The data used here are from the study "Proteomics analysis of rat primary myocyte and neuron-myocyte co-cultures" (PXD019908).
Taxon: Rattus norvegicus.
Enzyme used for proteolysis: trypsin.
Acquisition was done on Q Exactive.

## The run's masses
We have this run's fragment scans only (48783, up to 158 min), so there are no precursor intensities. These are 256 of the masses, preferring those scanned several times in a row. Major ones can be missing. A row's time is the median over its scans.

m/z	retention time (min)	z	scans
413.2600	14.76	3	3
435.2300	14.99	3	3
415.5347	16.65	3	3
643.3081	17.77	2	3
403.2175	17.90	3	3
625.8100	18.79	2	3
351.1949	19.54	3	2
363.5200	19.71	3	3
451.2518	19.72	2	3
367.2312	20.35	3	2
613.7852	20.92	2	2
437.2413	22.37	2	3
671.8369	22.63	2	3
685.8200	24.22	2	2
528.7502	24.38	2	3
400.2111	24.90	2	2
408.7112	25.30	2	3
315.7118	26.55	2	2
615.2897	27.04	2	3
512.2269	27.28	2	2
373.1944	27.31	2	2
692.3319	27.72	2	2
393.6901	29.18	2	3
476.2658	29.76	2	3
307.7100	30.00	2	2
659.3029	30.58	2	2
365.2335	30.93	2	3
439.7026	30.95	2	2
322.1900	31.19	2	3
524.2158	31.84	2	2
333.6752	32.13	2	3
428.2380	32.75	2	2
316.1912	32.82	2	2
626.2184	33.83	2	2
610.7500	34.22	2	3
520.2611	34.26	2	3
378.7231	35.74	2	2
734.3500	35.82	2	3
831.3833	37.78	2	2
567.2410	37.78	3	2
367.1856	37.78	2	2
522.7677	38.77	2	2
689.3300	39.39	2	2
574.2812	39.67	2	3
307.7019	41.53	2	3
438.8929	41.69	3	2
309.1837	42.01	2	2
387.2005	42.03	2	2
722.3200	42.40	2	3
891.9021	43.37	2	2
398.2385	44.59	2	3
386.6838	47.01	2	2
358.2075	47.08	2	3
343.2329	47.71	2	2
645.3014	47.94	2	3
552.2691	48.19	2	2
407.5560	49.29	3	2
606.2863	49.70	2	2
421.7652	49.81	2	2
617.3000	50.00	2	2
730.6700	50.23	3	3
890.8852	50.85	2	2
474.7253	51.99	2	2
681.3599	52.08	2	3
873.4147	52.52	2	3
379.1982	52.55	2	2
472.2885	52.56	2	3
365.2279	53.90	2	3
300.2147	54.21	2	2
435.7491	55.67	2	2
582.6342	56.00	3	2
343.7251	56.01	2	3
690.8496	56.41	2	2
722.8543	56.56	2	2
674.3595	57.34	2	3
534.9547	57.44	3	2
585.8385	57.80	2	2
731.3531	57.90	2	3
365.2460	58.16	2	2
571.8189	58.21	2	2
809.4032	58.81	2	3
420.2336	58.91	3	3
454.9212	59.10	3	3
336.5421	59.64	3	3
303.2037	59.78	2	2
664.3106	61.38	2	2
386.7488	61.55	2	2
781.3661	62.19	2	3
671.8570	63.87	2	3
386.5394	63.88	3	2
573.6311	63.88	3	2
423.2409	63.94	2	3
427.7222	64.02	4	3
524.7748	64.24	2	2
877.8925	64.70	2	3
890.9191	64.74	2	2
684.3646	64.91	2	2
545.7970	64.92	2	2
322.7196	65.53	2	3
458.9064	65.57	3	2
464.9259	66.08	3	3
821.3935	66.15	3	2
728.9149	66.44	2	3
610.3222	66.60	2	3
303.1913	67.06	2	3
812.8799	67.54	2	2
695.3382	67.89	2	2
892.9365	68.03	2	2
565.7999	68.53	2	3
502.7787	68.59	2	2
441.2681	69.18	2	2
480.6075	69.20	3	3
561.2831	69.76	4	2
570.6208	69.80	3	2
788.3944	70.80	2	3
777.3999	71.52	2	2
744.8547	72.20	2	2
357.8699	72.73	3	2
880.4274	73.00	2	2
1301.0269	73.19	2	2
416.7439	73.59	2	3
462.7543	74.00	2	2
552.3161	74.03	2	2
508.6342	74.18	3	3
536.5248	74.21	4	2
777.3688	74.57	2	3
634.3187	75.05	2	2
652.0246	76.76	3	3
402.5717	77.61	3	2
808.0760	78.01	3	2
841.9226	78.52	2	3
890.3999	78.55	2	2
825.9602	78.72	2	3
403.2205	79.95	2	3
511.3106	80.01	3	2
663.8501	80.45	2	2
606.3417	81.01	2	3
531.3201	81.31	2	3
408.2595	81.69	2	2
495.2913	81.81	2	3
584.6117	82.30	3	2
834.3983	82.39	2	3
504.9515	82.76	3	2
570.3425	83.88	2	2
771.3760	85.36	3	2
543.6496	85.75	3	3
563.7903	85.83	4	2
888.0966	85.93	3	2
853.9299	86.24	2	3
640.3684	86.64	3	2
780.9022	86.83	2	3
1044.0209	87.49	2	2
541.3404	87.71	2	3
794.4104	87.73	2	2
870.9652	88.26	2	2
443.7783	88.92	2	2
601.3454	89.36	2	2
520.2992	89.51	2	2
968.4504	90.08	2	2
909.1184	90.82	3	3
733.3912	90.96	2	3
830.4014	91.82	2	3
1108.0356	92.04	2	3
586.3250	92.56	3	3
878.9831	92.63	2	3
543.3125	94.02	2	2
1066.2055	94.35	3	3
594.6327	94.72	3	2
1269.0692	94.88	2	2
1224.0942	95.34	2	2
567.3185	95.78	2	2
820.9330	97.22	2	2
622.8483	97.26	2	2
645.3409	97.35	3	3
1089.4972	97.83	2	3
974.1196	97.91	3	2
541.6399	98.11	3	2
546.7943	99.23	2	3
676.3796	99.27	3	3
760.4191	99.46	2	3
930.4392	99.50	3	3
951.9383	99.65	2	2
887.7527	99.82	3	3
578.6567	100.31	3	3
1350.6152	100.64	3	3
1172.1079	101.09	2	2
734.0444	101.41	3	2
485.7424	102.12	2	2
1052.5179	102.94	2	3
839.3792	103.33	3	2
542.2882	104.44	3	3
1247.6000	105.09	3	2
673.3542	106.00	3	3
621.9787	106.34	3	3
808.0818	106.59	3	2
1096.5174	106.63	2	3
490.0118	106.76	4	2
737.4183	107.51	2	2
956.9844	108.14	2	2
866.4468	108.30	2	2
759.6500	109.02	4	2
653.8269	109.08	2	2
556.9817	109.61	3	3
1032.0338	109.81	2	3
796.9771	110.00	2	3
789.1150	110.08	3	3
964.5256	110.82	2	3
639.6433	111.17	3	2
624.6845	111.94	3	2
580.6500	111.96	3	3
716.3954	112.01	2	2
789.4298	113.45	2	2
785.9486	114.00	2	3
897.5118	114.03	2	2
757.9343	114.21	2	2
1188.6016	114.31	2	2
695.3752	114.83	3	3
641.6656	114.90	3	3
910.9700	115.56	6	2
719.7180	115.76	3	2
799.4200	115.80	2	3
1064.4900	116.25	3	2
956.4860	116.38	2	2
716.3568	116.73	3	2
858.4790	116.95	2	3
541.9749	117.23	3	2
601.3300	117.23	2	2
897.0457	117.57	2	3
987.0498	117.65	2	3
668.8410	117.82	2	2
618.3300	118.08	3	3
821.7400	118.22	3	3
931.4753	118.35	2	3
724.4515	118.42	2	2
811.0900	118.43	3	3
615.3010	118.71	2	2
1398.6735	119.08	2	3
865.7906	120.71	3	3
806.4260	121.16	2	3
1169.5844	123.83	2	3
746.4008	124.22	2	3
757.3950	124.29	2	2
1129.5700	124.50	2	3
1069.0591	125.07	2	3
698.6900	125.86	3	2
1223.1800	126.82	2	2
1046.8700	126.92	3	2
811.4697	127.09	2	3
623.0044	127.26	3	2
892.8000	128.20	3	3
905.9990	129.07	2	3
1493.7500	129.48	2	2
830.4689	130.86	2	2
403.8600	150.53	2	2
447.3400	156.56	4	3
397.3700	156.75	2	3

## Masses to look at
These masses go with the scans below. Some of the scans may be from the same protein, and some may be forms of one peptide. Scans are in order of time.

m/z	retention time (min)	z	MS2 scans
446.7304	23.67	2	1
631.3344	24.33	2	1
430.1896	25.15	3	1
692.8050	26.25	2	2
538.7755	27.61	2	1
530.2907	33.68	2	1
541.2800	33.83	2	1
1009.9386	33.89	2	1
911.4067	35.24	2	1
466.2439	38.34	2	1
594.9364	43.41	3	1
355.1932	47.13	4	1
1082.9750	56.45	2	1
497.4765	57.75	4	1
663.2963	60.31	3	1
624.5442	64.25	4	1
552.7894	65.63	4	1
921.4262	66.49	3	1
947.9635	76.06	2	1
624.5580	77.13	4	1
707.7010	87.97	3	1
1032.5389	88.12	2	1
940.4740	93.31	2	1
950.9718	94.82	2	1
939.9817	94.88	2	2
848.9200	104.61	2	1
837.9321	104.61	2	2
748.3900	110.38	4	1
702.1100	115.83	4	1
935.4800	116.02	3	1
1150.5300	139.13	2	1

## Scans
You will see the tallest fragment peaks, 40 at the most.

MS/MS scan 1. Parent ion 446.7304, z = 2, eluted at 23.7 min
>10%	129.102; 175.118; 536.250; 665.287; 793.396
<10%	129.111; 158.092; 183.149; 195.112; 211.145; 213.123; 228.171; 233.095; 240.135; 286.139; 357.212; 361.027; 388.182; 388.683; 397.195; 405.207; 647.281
Fragment ions:
158.092 → y1-NH3
175.118 → y1
211.145 → b2-NH3
228.171 → b2
233.095 → internal MT
357.212 → b3
388.182 → y3-NH3
388.683 → y6-NH3^2
397.195 → y6^2
405.207 → y3
536.250 → y4
647.281 → y5-H2O
665.287 → y5
793.396 → y6
Proposed sequence: VKEMTER
Estimated probability: 99%
Protein: Myosin-7 (Myh7, P02564) (or a close relative)

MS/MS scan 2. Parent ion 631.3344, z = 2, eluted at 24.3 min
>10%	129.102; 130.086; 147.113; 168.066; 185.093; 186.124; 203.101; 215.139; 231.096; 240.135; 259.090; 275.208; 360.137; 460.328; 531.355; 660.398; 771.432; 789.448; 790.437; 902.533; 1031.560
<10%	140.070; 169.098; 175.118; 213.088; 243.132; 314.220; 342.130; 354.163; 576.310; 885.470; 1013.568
Fragment ions:
129.102 → y1-H2O
130.086 → y1-NH3
147.113 → y1
203.101 → a2
213.088 → b2-H2O
215.139 → internal EL-CO
231.096 → b2
243.132 → internal EL
259.090 → internal EE
275.208 → y2
314.220 → internal K[Carbamidomethyl]K
342.130 → b3-H2O
360.137 → b3
460.328 → y3
531.355 → y4
660.398 → y5
771.432 → y6-H2O
789.448 → y6
902.533 → y7
1013.568 → y8-H2O
1031.560 → y8
Proposed sequence: TEELEEAK[Carbamidomethyl]KK
Estimated probability: 70%
Protein: Myosin-7 (Myh7, P02564) (or a close relative), if the peptide is right

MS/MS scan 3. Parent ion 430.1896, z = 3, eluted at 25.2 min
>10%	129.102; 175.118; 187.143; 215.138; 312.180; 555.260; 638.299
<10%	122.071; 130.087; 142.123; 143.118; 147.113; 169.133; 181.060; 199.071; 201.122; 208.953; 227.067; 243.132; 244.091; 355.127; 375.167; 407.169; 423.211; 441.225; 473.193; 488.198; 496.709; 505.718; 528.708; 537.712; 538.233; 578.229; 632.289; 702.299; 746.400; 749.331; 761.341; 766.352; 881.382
Fragment ions:
175.118 → y1
187.143 → a2
215.138 → b2
243.132 → internal LE
244.091 → internal DQ
312.180 → y2
407.169 → y6-NH3^2
423.211 → y3-H2O
441.225 → y3
473.193 → y7^2
505.718 → y8-CH4SO^2
528.708 → y8-H2O^2
537.712 → y8^2
538.233 → y4-NH3
555.260 → y4
638.299 → y5-CH4SO
702.299 → y5
766.352 → y6-CH4SO
881.382 → y7-CH4SO
Proposed sequence: TLEDQM[Oxidation]NEHR
Estimated probability: 99%
Protein: Myosin-7 (Myh7, P02564)

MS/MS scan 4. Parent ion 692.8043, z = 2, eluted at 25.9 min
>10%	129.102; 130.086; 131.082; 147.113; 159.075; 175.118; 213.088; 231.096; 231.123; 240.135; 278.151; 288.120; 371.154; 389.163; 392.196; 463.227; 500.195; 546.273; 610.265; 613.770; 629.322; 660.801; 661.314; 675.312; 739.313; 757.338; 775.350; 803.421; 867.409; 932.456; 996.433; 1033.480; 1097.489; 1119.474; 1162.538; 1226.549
Fragment ions:
129.102 → y1-H2O
130.086 → y1-NH3
131.082 → a2
147.113 → y1
159.075 → b2
231.096 → internal ET
278.151 → y2
288.120 → b3
371.154 → b4-H2O
389.163 → b4
392.196 → y3
463.227 → y4
500.195 → b5-H2O
610.265 → y5
613.770 → y10^2
660.801 → prec-CH4SO^2
675.312 → y6-CH4SO
739.313 → y6
757.338 → b7-H2O
775.350 → b7
867.409 → y7
996.433 → y8
1097.489 → y9
1162.538 → y10-CH4SO
1226.549 → y10
Proposed sequence: SAETEKEM[Oxidation]ANMK
Estimated probability: 99%
Protein: Myosin-7 (Myh7, P02564) (or a close relative)

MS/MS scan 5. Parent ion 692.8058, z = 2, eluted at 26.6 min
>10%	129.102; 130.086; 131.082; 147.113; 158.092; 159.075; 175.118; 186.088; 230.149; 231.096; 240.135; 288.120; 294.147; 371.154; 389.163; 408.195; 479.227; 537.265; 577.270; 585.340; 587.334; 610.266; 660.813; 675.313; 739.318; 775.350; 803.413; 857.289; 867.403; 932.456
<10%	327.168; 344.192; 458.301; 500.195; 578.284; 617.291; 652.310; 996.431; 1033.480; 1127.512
Same precursor as scan 4. A modification may sit on another residue here, which would move the fragments between the two sites. Recurring here: scan 4's b3, b4, b7, y1, y5, y6, y7 and y8.
Fragment ions:
129.102 → y1-H2O
130.086 → y1-NH3
131.082 → a2
147.113 → y1
158.092 → internal AN-CO
159.075 → b2
186.088 → internal AN
230.149 → y2-CH4SO
231.096 → internal ET
288.120 → b3
294.147 → y2
344.192 → y3-CH4SO
371.154 → b4-H2O
389.163 → b4
408.195 → y3
479.227 → y4
500.195 → b5-H2O
610.266 → y5
675.313 → y6-CH4SO
739.318 → y6
775.350 → b7
867.403 → y7
996.431 → y8
Proposed sequence: SAETEKEMANM[Oxidation]K
Estimated probability: 99%
Protein: Myosin-7 (Myh7, P02564) (or a close relative)

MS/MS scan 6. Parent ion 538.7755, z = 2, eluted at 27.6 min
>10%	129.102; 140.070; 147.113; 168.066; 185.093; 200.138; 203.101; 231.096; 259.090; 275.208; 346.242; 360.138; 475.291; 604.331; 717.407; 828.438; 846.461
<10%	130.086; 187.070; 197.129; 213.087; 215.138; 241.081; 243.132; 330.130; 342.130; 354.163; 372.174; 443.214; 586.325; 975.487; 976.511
Fragment ions:
129.102 → y1-H2O
130.086 → y1-NH3
147.113 → y1
200.138 → internal AK
203.101 → a2
213.087 → b2-H2O
215.138 → internal EL-CO
231.096 → b2
241.081 → internal EE-H2O
243.132 → internal EL
259.090 → internal EE
275.208 → y2
330.130 → internal EEA
342.130 → b3-H2O
346.242 → y3
354.163 → internal EEL-H2O
360.138 → b3
372.174 → internal EEL
443.214 → internal LEEA
475.291 → y4
586.325 → y5-H2O
604.331 → y5
717.407 → y6
828.438 → y7-H2O
846.461 → y7
975.487 → y8
Proposed sequence: TEELEEAKK
Estimated probability: 99%
Protein: Myosin-7 (Myh7, P02564) (or a close relative)

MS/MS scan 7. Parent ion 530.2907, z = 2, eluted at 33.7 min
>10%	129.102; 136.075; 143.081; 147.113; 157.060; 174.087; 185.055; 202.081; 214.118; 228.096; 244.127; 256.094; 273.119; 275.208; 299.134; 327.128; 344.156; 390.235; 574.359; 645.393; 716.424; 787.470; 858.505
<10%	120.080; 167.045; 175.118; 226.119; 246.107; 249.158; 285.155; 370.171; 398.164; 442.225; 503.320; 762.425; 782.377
Fragment ions:
129.102 → y1-H2O
143.081 → internal AA
147.113 → y1
174.087 → a2
185.055 → b2-NH3
202.081 → b2
214.118 → internal AAA
244.127 → internal DK
256.094 → b3-NH3
273.119 → b3
275.208 → y2
285.155 → internal AAAA
327.128 → b4-NH3
344.156 → b4
390.235 → y3
398.164 → b5-NH3
503.320 → y4
574.359 → y5
645.393 → y6
716.424 → y7
787.470 → y8
858.505 → y9
Proposed sequence: SNAAAAALDKK
Estimated probability: 99%
Protein: Myosin-7 (Myh7, P02564) (or a close relative)

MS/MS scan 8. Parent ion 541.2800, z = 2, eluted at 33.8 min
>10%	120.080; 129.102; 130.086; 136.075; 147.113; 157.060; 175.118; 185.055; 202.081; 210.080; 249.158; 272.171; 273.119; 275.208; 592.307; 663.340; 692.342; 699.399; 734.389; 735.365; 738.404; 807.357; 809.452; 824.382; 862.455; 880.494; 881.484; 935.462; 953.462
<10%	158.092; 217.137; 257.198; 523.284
Compared with scan 7, the neutral mass is about 21.98 Da heavier. Recurring here: scan 7's b2, b3, y1 and y2. Moved by the same mass: that scan's y7 to 738.404, y8 to 809.452, y9 to 880.494.
Fragment ions:
129.102 → y1-H2O
130.086 → y1-NH3
147.113 → y1
185.055 → b2-NH3
202.081 → b2
257.198 → y2-H2O
273.119 → b3
275.208 → y2
738.404 → y7
807.357 → b9
809.452 → y8
880.494 → y9
935.462 → b10
Proposed sequence: SNAAAAALDKK + a sodium ion in place of a proton (+21.982 Da) (site open)
Estimated probability: 90%
Protein: Myosin-7 (Myh7, P02564) (or a close relative)

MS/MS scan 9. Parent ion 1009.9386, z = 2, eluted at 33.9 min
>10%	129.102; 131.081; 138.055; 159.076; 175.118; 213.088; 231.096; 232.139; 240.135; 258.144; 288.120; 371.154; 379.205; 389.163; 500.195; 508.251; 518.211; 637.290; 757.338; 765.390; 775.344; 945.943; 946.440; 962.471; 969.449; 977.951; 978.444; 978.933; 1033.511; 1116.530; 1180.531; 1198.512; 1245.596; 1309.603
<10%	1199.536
Against scan 5, this peptide measures about 634.27 Da heavier. Recurring here: scan 5's b2, b3, b4 and b7.
Fragment ions:
131.081 → a2
159.076 → b2
175.118 → y1
232.139 → y2
288.120 → b3
371.154 → b4-H2O
379.205 → y3
389.163 → b4
500.195 → b5-H2O
508.251 → y4
518.211 → b5
637.290 → y5
757.338 → b7-H2O
765.390 → y6
775.344 → b7
962.471 → y8-CH4SO
1180.531 → y10-CH4SO
Proposed sequence: SAETEKEM[Oxidation]ANM[Oxidation]KEEFGR
Estimated probability: 99%
Protein: Myosin-7 (Myh7, P02564) (or a close relative)

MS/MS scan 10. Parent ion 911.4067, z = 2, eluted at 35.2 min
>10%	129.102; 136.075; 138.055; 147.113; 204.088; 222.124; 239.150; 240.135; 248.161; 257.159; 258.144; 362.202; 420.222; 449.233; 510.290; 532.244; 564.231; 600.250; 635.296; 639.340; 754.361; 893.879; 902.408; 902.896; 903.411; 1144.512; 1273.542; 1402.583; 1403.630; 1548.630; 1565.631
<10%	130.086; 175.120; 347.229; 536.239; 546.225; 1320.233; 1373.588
Fragment ions:
129.102 → y1-H2O
130.086 → y1-NH3
136.075 → imm(Y)
147.113 → y1
239.150 → b2-H2O
240.135 → b2-NH3
257.159 → b2
258.144 → y2-NH3
362.202 → y3
420.222 → b3
449.233 → y4
532.244 → b4-NH3
546.225 → b9-H2O^2
600.250 → y5
902.408 → prec-H2O^2
902.896 → prec-NH3^2
1144.512 → y10
1273.542 → y11
1373.588 → b11
1402.583 → y12
1548.630 → y13-NH3
1565.631 → y13
Proposed sequence: QKYEESQSELESSQK with a sodium ion in place of a proton (+21.982 Da) (unlocalised)
Estimated probability: 90%
Protein: Myosin-7 (Myh7, P02564) (or a close relative)

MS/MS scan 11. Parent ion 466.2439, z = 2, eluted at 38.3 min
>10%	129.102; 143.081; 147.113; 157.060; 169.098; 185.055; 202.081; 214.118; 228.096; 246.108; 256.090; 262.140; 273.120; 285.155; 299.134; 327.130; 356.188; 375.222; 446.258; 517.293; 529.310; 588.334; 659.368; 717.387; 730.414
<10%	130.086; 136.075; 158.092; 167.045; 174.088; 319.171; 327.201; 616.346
Against scan 7, this peptide measures about 128.09 Da lighter. Shared peaks include scan 7's b2, b3 and y1. Moved by the same mass: that scan's y3 to 262.140 (y2 here), y4 to 375.222 (y3 here), y5 to 446.258 (y4 here), y6 to 517.293 (y5 here), y7 to 588.334 (y6 here).
Fragment ions:
129.102 → y1-H2O
130.086 → y1-NH3
143.081 → internal AA
147.113 → y1
174.088 → a2
185.055 → b2-NH3
202.081 → b2
214.118 → internal AAA
256.090 → b3-NH3
262.140 → y2
273.120 → b3
285.155 → internal AAAA
327.130 → b4-NH3
327.201 → internal AAAL
375.222 → y3
446.258 → y4
517.293 → y5
588.334 → y6
659.368 → y7
730.414 → y8
Proposed sequence: SNAAAAALDK
Estimated probability: 99%
Protein: Myosin-7 (Myh7, P02564) (or a close relative)

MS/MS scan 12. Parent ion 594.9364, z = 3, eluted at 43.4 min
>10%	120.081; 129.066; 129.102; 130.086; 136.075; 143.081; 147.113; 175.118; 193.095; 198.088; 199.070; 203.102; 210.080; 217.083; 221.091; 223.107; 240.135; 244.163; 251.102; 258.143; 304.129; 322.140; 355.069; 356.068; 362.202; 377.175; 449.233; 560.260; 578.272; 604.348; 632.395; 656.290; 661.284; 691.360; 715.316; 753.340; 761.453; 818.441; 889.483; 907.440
Against scan 10, this peptide measures about 39.01 Da lighter. Shared peaks include that scan's y1, y3 and y4.
Fragment ions:
129.102 → y1-H2O
130.086 → y1-NH3
136.075 → imm(Y)
147.113 → y1
193.095 → b3-H2O^2
199.070 → internal ES-H2O
217.083 → internal ES
223.107 → b2-NH3
240.135 → b2
258.143 → y2-NH3
322.140 → b5-H2O^2
362.202 → y3
449.233 → y4
560.260 → y5-H2O
578.272 → y5
661.284 → b5
691.360 → y6
907.440 → y8
Proposed sequence: [Gln->pyro-Glu]-QKYEESQSELESSQK
Estimated probability: 99%
Protein: Myosin-7 (Myh7, P02564) (or a close relative)

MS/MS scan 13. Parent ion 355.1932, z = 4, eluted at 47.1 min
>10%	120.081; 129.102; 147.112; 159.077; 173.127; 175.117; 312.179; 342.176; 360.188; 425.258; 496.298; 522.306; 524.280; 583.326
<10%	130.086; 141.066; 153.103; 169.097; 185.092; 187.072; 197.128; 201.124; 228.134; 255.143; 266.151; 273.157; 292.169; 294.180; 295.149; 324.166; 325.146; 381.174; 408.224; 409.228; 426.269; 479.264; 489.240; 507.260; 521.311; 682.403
Fragment ions:
120.081 → imm(F)
141.066 → internal SA-H2O
159.077 → internal SA
169.097 → b2-NH3
173.127 → internal TV-CO
175.117 → y1
201.124 → internal TV
228.134 → y6^3
255.143 → b3-H2O
273.157 → b3
292.169 → y5^2
295.149 → y2-NH3
312.179 → y2
342.176 → b4-H2O
360.188 → b4
425.258 → y3
479.264 → y4-NH3
489.240 → b5-H2O
496.298 → y4
507.260 → b5
583.326 → y5
682.403 → y6
Proposed sequence: KGSSFQTVSALHR
Estimated probability: 99%
Protein: Myosin-7 (Myh7, P02564) (or a close relative)

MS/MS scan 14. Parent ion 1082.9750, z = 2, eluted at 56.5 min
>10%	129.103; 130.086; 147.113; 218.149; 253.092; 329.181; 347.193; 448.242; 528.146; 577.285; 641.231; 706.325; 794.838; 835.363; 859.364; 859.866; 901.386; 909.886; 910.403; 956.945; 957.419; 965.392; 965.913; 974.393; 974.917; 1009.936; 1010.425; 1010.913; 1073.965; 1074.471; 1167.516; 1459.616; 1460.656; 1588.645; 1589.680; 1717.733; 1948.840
Fragment ions:
129.103 → y1-H2O
130.086 → y1-NH3
147.113 → y1
218.149 → y2
253.092 → b2
329.181 → y3-H2O
347.193 → y3
448.242 → y4
528.146 → b4
577.285 → y5
641.231 → b5
706.325 → y6
794.838 → b12^2
835.363 → y7
859.364 → b13^2
859.866 → b13^2 isotope
901.386 → b14-NH3^2
909.886 → b14^2
910.403 → b7
956.945 → y15^2
965.392 → b15-H2O^2
974.393 → b15^2
1009.936 → b16^2
1073.965 → prec-H2O^2
1074.471 → prec-NH3^2
1167.516 → b9
1459.616 → b11
1588.645 → b12
1717.733 → b13
Proposed sequence: HDC[Carbamidomethyl]DLLREQYEEETEAK
Estimated probability: 99%
Protein: Myosin-7 (Myh7, P02564)

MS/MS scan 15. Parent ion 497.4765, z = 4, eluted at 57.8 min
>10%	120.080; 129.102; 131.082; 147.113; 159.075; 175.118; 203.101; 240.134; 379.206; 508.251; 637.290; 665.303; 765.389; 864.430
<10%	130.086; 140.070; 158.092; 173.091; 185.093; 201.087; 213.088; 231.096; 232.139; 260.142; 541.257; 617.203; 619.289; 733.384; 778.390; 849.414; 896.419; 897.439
Against scan 9, the neutral mass is about 31.99 Da lighter. Recurring here: scan 9's b2, y1, y2, y3, y4, y5 and y6.
Fragment ions:
120.080 → imm(F)
131.082 → a2
158.092 → y1-NH3
159.075 → b2
173.091 → internal AE-CO
175.118 → y1
201.087 → internal AE
203.101 → internal ET-CO
213.088 → internal ET-H2O
231.096 → internal ET
232.139 → y2
260.142 → internal MK
379.206 → y3
508.251 → y4
541.257 → y9^2
619.289 → y5-H2O
637.290 → y5
765.389 → y6
896.419 → y7
Proposed sequence: SAETEKEMANMKEEFGR
Estimated probability: 99%
Protein: Myosin-7 (Myh7, P02564) (or a close relative)

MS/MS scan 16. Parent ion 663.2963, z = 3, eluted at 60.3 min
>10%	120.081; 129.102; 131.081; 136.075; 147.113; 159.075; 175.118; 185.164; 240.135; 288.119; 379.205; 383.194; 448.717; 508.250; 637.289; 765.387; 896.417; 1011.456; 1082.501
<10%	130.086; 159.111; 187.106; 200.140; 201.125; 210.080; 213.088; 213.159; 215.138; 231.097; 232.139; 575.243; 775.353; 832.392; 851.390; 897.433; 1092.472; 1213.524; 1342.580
Against scan 15, the neutral mass is about 0.99 Da heavier. Recurring here: that scan's b2, y1, y2, y3, y4, y5, y6 and y7.
Fragment ions:
120.081 → imm(F)
131.081 → a2
159.075 → b2
175.118 → y1
213.088 → internal ET-H2O
231.097 → internal ET
232.139 → y2
288.119 → b3
379.205 → y3
383.194 → y6^2
448.717 → y7^2
508.250 → y4
637.289 → y5
765.387 → y6
775.353 → b7
896.417 → y7
1011.456 → y8
1082.501 → y9
1092.472 → b10
1213.524 → y10
1342.580 → y11
Proposed sequence: SAETEKEMAN[Deamidated]MKEEFGR
Estimated probability: 99%
Protein: Myosin-7 (Myh7, P02564) (or a close relative)

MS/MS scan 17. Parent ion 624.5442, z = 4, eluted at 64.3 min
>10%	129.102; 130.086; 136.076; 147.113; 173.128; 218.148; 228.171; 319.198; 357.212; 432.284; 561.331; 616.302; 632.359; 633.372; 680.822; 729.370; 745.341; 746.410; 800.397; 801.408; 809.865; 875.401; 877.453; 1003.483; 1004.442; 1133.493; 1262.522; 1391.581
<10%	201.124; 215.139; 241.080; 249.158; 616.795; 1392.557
Fragment ions:
129.102 → y1-H2O
130.086 → y1-NH3
147.113 → y1
201.124 → y2-NH3
215.139 → internal LT
218.148 → y2
228.171 → b2
319.198 → y3
357.212 → b3
432.284 → y4
561.331 → y5
616.302 → b10^2
632.359 → y6
680.822 → b11^2
729.370 → y7-NH3
745.341 → b12^2
746.410 → y7
809.865 → b13^2
875.401 → b14^2
877.453 → y8
Proposed sequence: VKEMTERLEDEEEMNAELTAK
Estimated probability: 99%
Protein: Myosin-7 (Myh7, P02564) (or a close relative)

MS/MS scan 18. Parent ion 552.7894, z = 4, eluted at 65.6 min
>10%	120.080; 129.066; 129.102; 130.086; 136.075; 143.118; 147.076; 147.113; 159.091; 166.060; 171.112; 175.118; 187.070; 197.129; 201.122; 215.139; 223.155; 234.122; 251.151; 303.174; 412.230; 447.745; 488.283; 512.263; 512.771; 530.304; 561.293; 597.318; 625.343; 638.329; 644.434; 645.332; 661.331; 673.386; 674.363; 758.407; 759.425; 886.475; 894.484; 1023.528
Fragment ions:
175.118 → y1
303.174 → y2
412.230 → b7^2
447.745 → b8^2
512.263 → b9^2
530.304 → y4
597.318 → b11^2
645.332 → y5
758.407 → y6
886.475 → y7
894.484 → b8
1023.528 → b9
Proposed sequence: KK[Carbamidomethyl]HADSVAELGEQIDNLQR
Estimated probability: 45%
Alternative assignments: KKH[Carbamidomethyl]ADSVAELGEQIDNLQR (25%)
Localization is not certain.
Protein: Myosin-7 (Myh7, P02564) (or a close relative), if the peptide is right

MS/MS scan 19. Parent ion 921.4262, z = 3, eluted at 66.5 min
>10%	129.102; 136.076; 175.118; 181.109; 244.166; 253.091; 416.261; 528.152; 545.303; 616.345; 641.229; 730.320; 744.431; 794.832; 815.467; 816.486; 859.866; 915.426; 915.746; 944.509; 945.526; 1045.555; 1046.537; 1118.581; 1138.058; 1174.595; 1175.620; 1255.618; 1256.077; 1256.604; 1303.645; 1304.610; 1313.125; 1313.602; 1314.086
Relative to scan 14, this peptide measures about 597.32 Da heavier. Recurring here: scan 14's b2, b4, b5 and b12^2. Moved by the same mass: that scan's y1 to 744.431 (y6 here), y2 to 815.467 (y7 here), y3 to 944.509 (y8 here), y4 to 1045.555 (y9 here), y5 to 1174.595 (y10 here).
Fragment ions:
136.076 → imm(Y)
175.118 → y1
253.091 → b2
416.261 → y3
528.152 → b4
545.303 → y4
616.345 → y5
641.229 → b5
730.320 → b11^2
744.431 → y6
794.832 → b12^2
815.467 → y7
915.426 → prec-H2O^3
915.746 → prec-NH3^3
944.509 → y8
1045.555 → y9
1174.595 → y10
1303.645 → y11
1304.610 → y21-NH3^2
1313.125 → y21^2
Proposed sequence: HDC[Carbamidomethyl]DLLREQYEEETEAKAELQR
Estimated probability: 99%
Protein: Myosin-7 (Myh7, P02564)

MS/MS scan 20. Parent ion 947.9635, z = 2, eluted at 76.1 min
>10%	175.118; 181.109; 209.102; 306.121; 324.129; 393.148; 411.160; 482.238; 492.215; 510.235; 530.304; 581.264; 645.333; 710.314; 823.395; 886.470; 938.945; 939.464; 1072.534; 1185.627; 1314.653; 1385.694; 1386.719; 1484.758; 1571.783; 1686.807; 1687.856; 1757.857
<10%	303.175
Fragment ions:
175.118 → y1
181.109 → a2
209.102 → b2
303.175 → y2
306.121 → b3-H2O
324.129 → b3
393.148 → b4-H2O
411.160 → b4
492.215 → b5-H2O
510.235 → b5
530.304 → y4
581.264 → b6
645.333 → y5
710.314 → b7
823.395 → b8
886.470 → y7
938.945 → prec-H2O^2
939.464 → prec-NH3^2
1072.534 → y9
1185.627 → y10
1314.653 → y11
1385.694 → y12
1484.758 → y13
1571.783 → y14
1686.807 → y15
1757.857 → y16
Proposed sequence: HADSVAELGEQIDNLQR
Estimated probability: 99%
Protein: Myosin-7 (Myh7, P02564) (or a close relative)

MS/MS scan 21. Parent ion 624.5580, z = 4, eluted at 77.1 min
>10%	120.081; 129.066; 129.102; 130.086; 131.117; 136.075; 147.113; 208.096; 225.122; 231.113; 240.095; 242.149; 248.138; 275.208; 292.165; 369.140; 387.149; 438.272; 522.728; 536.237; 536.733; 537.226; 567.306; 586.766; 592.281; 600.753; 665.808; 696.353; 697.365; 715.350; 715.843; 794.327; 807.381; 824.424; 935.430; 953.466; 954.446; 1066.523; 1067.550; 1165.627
Fragment ions:
120.081 → imm(F)
129.102 → y1-H2O
130.086 → y1-NH3
136.075 → imm(Y)
147.113 → y1
225.122 → b2-NH3
242.149 → b2
275.208 → y2
292.165 → internal YK
369.140 → internal EQE-H2O
387.149 → internal EQE
438.272 → y3
536.237 → internal FNHH
567.306 → y4
592.281 → b9^2
665.808 → b10^2
696.353 → y5
715.350 → b11^2
807.381 → y6-NH3
824.424 → y6
935.430 → y7-H2O
953.466 → y7
1066.523 → y8
1165.627 → y9
Proposed sequence: LQQFFNHHMFVLEQEEYKK
Estimated probability: 99%
Protein: Myosin-7 (Myh7, P02564) (or a close relative)

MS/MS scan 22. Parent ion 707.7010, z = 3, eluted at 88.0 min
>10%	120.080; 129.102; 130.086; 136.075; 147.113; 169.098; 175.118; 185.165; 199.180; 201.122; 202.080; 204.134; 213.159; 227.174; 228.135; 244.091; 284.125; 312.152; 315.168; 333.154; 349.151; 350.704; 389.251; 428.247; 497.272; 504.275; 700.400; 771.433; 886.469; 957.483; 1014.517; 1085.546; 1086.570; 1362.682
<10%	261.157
Fragment ions:
120.080 → imm(F)
129.102 → y1-H2O
130.086 → y1-NH3
136.075 → imm(Y)
147.113 → y1
169.098 → internal AP
199.180 → a2
201.122 → internal LS
202.080 → internal SN
204.134 → y2
227.174 → b2
228.135 → internal NL
244.091 → internal GAD
284.125 → internal DAP
315.168 → internal LSN
333.154 → internal FAN
349.151 → internal ANY
350.704 → y6^2
389.251 → y3
428.247 → b4
497.272 → internal PVDK[Carbamidomethyl]
504.275 → y4
700.400 → y6
771.433 → y7
886.469 → y8
957.483 → y9
1014.517 → y10
1085.546 → y11
1362.682 → y13
Proposed sequence: LLSNLFANYAGADAPVDK[Carbamidomethyl]GK
Estimated probability: 75%
Protein: Myosin-7 (Myh7, P02564), if the peptide is right

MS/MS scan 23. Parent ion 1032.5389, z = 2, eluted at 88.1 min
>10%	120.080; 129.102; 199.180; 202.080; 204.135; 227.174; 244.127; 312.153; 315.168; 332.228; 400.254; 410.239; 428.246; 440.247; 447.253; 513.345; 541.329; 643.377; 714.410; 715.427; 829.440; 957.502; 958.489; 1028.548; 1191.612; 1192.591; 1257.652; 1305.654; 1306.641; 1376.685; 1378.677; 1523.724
Fragment ions:
120.080 → imm(F)
129.102 → y1-H2O
199.180 → a2
202.080 → internal SN
204.135 → y2
227.174 → b2
244.127 → internal DK
312.153 → internal PVD
315.168 → internal LSN
332.228 → y3
400.254 → a4
410.239 → b4-H2O
428.246 → b4
440.247 → internal PVDK
447.253 → y4
541.329 → b5
643.377 → y6
714.410 → y7
829.440 → y8
957.502 → y10
1028.548 → y11
1191.612 → y12
1305.654 → y13
1376.685 → y14
1523.724 → y15
Proposed sequence: LLSNLFANYAGADAPVDKGK
Estimated probability: 99%
Protein: Myosin-7 (Myh7, P02564)

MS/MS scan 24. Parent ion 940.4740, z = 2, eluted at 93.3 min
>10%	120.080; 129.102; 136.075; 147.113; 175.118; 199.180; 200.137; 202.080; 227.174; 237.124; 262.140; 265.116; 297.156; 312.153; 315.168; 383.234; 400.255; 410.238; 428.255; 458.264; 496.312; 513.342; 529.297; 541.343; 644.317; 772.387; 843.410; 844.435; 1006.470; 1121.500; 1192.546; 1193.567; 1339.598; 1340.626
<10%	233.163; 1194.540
Relative to scan 23, this peptide measures about 184.13 Da lighter. The peaks in common include that scan's b2, b4 and b5. Moved by the same mass: scan 23's y13 to 1121.500 (y11 here), y14 to 1192.546 (y12 here), y15 to 1339.598 (y13 here).
Fragment ions:
120.080 → imm(F)
129.102 → y1-H2O
136.075 → imm(Y)
147.113 → y1
199.180 → a2
202.080 → internal SN
227.174 → b2
262.140 → y2
297.156 → internal LSN-H2O
312.153 → internal PVD
315.168 → internal LSN
400.255 → a4
410.238 → b4-H2O
428.255 → b4
458.264 → y4
513.342 → a5
529.297 → y5
541.343 → b5
644.317 → y6
772.387 → y8
843.410 → y9
1006.470 → y10
1121.500 → y11
1192.546 → y12
1339.598 → y13
Proposed sequence: LLSNLFAN[Deamidated]YAGADAPVDK
Estimated probability: 99%
Protein: Myosin-7 (Myh7, P02564)

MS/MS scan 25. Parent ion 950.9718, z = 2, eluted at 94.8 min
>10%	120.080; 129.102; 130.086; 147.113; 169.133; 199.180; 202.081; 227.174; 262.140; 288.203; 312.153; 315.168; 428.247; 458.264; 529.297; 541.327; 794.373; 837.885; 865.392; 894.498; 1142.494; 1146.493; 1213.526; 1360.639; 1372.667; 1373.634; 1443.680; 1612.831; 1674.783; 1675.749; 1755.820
Relative to scan 24, this peptide measures about 21.00 Da heavier. Shared peaks include that scan's b2, b4, y1, y2, y4 and y5. Moved by the same mass: that scan's y11 to 1142.494, y12 to 1213.526.
Fragment ions:
120.080 → imm(F)
129.102 → y1-H2O
130.086 → y1-NH3
147.113 → y1
199.180 → a2
202.081 → internal SN
227.174 → b2
262.140 → y2
312.153 → internal PVD
315.168 → internal LSN
428.247 → b4
458.264 → y4
529.297 → y5
541.327 → b5
794.373 → y8
837.885 → y16^2
865.392 → y9
1142.494 → y11
1213.526 → y12
1360.639 → y13
1372.667 → b13
1443.680 → b14
1674.783 → y16
Proposed sequence: LLSNLFANYAGADAPVDK and a sodium ion in place of a proton (+21.982 Da), position not fixed by the fragments
Estimated probability: 90%
Protein: Myosin-7 (Myh7, P02564)

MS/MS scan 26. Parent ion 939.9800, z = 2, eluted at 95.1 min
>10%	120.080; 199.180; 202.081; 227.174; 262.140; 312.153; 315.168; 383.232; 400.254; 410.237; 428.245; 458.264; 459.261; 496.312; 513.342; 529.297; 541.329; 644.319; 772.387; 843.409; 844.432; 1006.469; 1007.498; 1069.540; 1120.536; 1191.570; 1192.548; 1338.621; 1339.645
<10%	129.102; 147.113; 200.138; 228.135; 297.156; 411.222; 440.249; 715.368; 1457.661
Compared with scan 24, this peptide measures about 0.99 Da lighter. The peaks in common include scan 24's y1, y2, y4, y5, y6, y8, y9 and y10. Moved by the same mass: scan 24's y11 to 1120.536, y12 to 1191.570, y13 to 1338.621.
Fragment ions:
120.080 → imm(F)
129.102 → y1-H2O
147.113 → y1
199.180 → a2
200.138 → internal NL-CO
202.081 → internal SN
227.174 → b2
228.135 → internal NL
262.140 → y2
297.156 → internal LSN-H2O
312.153 → internal PVD
315.168 → internal LSN
400.254 → a4
410.237 → b4-H2O
411.222 → b4-NH3
428.245 → b4
440.249 → y4-H2O
458.264 → y4
513.342 → a5
529.297 → y5
541.329 → b5
644.319 → y6
715.368 → y7
772.387 → y8
843.409 → y9
1006.469 → y10
1120.536 → y11
1191.570 → y12
1338.621 → y13
Proposed sequence: LLSNLFANYAGADAPVDK
Estimated probability: 99%
Protein: Myosin-7 (Myh7, P02564)

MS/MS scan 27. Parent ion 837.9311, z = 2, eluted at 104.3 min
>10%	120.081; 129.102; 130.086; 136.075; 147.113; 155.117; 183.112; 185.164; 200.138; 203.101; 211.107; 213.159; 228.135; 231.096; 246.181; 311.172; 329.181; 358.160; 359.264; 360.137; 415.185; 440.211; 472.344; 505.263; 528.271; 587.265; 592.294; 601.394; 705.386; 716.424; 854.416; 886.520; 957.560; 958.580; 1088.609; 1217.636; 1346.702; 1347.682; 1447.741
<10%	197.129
Fragment ions:
129.102 → y1-H2O
130.086 → y1-NH3
147.113 → y1
185.164 → internal IV-CO
200.138 → a2
203.101 → internal TE-CO
211.107 → b2-NH3
213.159 → internal IV
228.135 → b2
231.096 → internal TE
246.181 → y2
311.172 → b3-H2O
329.181 → b3
358.160 → internal LDE
359.264 → y3
360.137 → internal TEE
415.185 → internal GLDE
440.211 → b4-H2O
472.344 → y4
587.265 → b5
601.394 → y5
716.424 → y6
886.520 → y8
957.560 → y9
1088.609 → y10
1217.636 → y11
1346.702 → y12
1447.741 → y13
Proposed sequence: NLTEEMAGLDEIIVK
Estimated probability: 99%
Protein: Myosin-7 (Myh7, P02564)

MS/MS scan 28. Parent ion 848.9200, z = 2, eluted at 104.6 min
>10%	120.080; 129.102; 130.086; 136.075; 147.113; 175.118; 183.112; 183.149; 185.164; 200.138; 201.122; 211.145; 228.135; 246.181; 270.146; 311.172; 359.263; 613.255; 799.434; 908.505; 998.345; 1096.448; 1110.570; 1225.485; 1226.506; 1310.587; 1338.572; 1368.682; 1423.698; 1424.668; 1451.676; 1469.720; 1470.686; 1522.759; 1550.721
Against scan 27, the neutral mass is about 21.98 Da heavier. Recurring here: that scan's b2, y1, y2 and y3. Moved by the same mass: that scan's y8 to 908.505, y10 to 1110.570, y12 to 1368.682, y13 to 1469.720.
Fragment ions:
129.102 → y1-H2O
130.086 → y1-NH3
147.113 → y1
200.138 → a2
228.135 → b2
246.181 → y2
311.172 → b3-H2O
359.263 → y3
908.505 → y8
1096.448 → b10
1110.570 → y10
1225.485 → b11
1310.587 → a12
1338.572 → b12
1368.682 → y12
1451.676 → b13
1469.720 → y13
1550.721 → b14
Proposed sequence: NLTEEMAGLDEIIVK with a sodium ion in place of a proton (+21.982 Da); the site is not settled
Estimated probability: 90%
Protein: Myosin-7 (Myh7, P02564)

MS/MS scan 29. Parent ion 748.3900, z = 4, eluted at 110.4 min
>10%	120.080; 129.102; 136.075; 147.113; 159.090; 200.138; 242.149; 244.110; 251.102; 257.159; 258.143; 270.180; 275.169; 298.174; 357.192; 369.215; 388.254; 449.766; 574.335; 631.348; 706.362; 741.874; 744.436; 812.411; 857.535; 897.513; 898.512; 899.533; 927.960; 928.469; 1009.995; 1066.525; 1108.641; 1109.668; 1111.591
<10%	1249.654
Fragment ions:
120.080 → imm(F)
129.102 → y1-H2O
136.075 → imm(Y)
147.113 → y1
159.090 → imm(W)
242.149 → internal LQ
244.110 → internal GW
257.159 → y2-H2O
258.143 → y2-NH3
275.169 → y2
357.192 → internal LGW
388.254 → y3
574.335 → y4
631.348 → y5
706.362 → b12^2
741.874 → b13^2
744.436 → y6
812.411 → b15-NH3^2
857.535 → y7
927.960 → b17^2
928.469 → b17^2 isotope
1066.525 → b19^2
1111.591 → b10
1249.654 → y10
Proposed sequence: GKQEAHFSLIHYAGTVDYNILGWLQK with an M+2 precursor
Estimated probability: 90%
Protein: Myosin-7 (Myh7, P02564)

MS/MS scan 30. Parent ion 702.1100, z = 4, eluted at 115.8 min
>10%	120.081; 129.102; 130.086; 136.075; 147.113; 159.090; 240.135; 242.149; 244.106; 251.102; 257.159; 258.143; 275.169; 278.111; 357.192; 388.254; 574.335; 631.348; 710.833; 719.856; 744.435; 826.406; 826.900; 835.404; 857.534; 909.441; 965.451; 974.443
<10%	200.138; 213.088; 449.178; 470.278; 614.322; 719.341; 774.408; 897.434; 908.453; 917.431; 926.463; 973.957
Fragment ions:
120.081 → imm(F)
129.102 → y1-H2O
130.086 → y1-NH3
136.075 → imm(Y)
147.113 → y1
159.090 → imm(W)
242.149 → internal LQ
244.106 → internal GW
257.159 → y2-H2O
258.143 → y2-NH3
275.169 → y2
278.111 → internal YN
357.192 → internal LGW
388.254 → y3
449.178 → b4-NH3
470.278 → internal ILGW
574.335 → y4
614.322 → y5-NH3
631.348 → y5
719.341 → b13-H2O^2
744.435 → y6
826.406 → b15-H2O^2
826.900 → b15-NH3^2
835.404 → b15^2
857.534 → y7
908.453 → b8-H2O
909.441 → b8-NH3
926.463 → b8
965.451 → b17-NH3^2
973.957 → b17^2
Proposed sequence: QEAHFSLIHYAGTVDYNILGWLQK with an M+2 precursor
Estimated probability: 85%
Alternative assignments: QEAHFSLIHYAGTVDYN[Deamidated]ILGWLQK with an M+1 precursor (5%)
A deamidated peptide is hard to tell from a heavier isotope of the unmodified one.
Protein: Myosin-7 (Myh7, P02564)

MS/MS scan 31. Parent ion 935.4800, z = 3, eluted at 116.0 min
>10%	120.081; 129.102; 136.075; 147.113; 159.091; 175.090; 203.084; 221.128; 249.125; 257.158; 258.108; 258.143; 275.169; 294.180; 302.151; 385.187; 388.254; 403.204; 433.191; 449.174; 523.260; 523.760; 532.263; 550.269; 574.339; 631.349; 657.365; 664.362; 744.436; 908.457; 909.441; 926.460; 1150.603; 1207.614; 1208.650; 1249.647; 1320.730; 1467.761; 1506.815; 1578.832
Fragment ions:
120.081 → imm(F)
129.102 → y1-H2O
136.075 → imm(Y)
147.113 → y1
159.091 → imm(W)
257.158 → y2-H2O
258.108 → b2
258.143 → y2-NH3
275.169 → y2
388.254 → y3
449.174 → b4-NH3
523.260 → b9-H2O^2
523.760 → b9-NH3^2
532.263 → b9^2
574.339 → y4
631.349 → y5
744.436 → y6
908.457 → b8-H2O
909.441 → b8-NH3
926.460 → b8
1249.647 → y10
1506.815 → y13
Proposed sequence: QEAHFSLIHYAGTVDYNILGWLQK with an M+1 precursor
Estimated probability: 90%
Protein: Myosin-7 (Myh7, P02564)

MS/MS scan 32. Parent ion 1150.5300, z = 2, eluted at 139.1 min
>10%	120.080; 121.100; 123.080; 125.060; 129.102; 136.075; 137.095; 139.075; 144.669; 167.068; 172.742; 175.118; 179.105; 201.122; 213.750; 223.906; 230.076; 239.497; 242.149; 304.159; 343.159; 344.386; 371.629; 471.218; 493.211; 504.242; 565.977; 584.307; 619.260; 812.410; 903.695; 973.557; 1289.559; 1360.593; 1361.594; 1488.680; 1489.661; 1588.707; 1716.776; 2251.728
Fragment ions:
175.118 → y1
230.076 → b2
242.149 → internal LQ
304.159 → y2
343.159 → b3
471.218 → b4
504.242 → y4
584.307 → b5
619.260 → y5
1289.559 → y11
1360.593 → y12
1361.594 → y12 isotope
1489.661 → y13
1588.707 → y14
1716.776 → y15
Proposed sequence: NDLQLQVQ[Deamidated]AEQDNLADAEER
Estimated probability: 70%
Alternative assignments: NDLQLQ[Deamidated]VQAEQDNLADAEER (5%)
Localization is not certain.
Protein: Myosin-7 (Myh7, P02564) (or a close relative), if the peptide is right

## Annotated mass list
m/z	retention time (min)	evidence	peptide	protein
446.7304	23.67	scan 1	VKEMTER	Myh7 (or a close relative)
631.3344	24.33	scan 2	TEELEEAK[Carbamidomethyl]KK (uncertain)	Myh7 (or a close relative), if the peptide is right
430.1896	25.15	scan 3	TLEDQM[Oxidation]NEHR	Myh7
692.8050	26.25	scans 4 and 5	SAETEKEM[Oxidation]ANMK	Myh7 (or a close relative)
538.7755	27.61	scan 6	TEELEEAKK	Myh7 (or a close relative)
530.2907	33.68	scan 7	SNAAAAALDKK	Myh7 (or a close relative)
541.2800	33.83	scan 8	SNAAAAALDKK with a sodium ion in place of a proton (+21.982 Da); the site is not settled	Myh7 (or a close relative)
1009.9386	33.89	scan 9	SAETEKEM[Oxidation]ANM[Oxidation]KEEFGR	Myh7 (or a close relative)
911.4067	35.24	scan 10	QKYEESQSELESSQK and a sodium ion in place of a proton (+21.982 Da), position not fixed by the fragments	Myh7 (or a close relative)
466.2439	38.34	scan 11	SNAAAAALDK	Myh7 (or a close relative)
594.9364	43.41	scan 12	[Gln->pyro-Glu]-QKYEESQSELESSQK	Myh7 (or a close relative)
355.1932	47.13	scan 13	KGSSFQTVSALHR	Myh7 (or a close relative)
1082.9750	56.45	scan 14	HDC[Carbamidomethyl]DLLREQYEEETEAK	Myh7
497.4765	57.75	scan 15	SAETEKEMANMKEEFGR	Myh7 (or a close relative)
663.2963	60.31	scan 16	SAETEKEMAN[Deamidated]MKEEFGR	Myh7 (or a close relative)
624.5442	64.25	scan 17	VKEMTERLEDEEEMNAELTAK	Myh7 (or a close relative)
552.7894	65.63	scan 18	KK[Carbamidomethyl]HADSVAELGEQIDNLQR (only a guess)	Myh7 (or a close relative), if the peptide is right
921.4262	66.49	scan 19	HDC[Carbamidomethyl]DLLREQYEEETEAKAELQR	Myh7
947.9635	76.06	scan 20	HADSVAELGEQIDNLQR	Myh7 (or a close relative)
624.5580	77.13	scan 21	LQQFFNHHMFVLEQEEYKK	Myh7 (or a close relative)
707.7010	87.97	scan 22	LLSNLFANYAGADAPVDK[Carbamidomethyl]GK (uncertain)	Myh7, if the peptide is right
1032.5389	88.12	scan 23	LLSNLFANYAGADAPVDKGK	Myh7
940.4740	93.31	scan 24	LLSNLFAN[Deamidated]YAGADAPVDK	Myh7
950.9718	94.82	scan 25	LLSNLFANYAGADAPVDK + a sodium ion in place of a proton (+21.982 Da) (site open)	Myh7
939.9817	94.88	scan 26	LLSNLFANYAGADAPVDK	Myh7
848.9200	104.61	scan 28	NLTEEMAGLDEIIVK, carrying a sodium ion in place of a proton (+21.982 Da) at an undetermined site	Myh7
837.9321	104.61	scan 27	NLTEEMAGLDEIIVK	Myh7
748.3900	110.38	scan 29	GKQEAHFSLIHYAGTVDYNILGWLQK with an M+2 precursor	Myh7
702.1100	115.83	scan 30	QEAHFSLIHYAGTVDYNILGWLQK with an M+2 precursor	Myh7
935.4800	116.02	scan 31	QEAHFSLIHYAGTVDYNILGWLQK with an M+1 precursor	Myh7
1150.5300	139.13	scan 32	NDLQLQVQ[Deamidated]AEQDNLADAEER (uncertain)	Myh7 (or a close relative), if the peptide is right

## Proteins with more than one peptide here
- Scans 1, 3, 4, 5, 6, 7, 8, 9, 10, 11, 12, 13, 14, 15, 16, 17, 19, 20, 21, 23, 24, 25, 26, 27, 28, 29, 30 and 31: 19 peptides of Myosin-7 (Myh7, P02564). These scans cover residues 485-503, 571-596, 616-635, 640-652, 842-858, 919-939, 977-991, 1196-1212, 1251-1260, 1338-1359, 1383-1391, 1435-1445 and 1458-1472 of its 1935 residues. 11 of the peptides could also come from a close relative. Scans 2, 18, 22 and 32 may belong here too.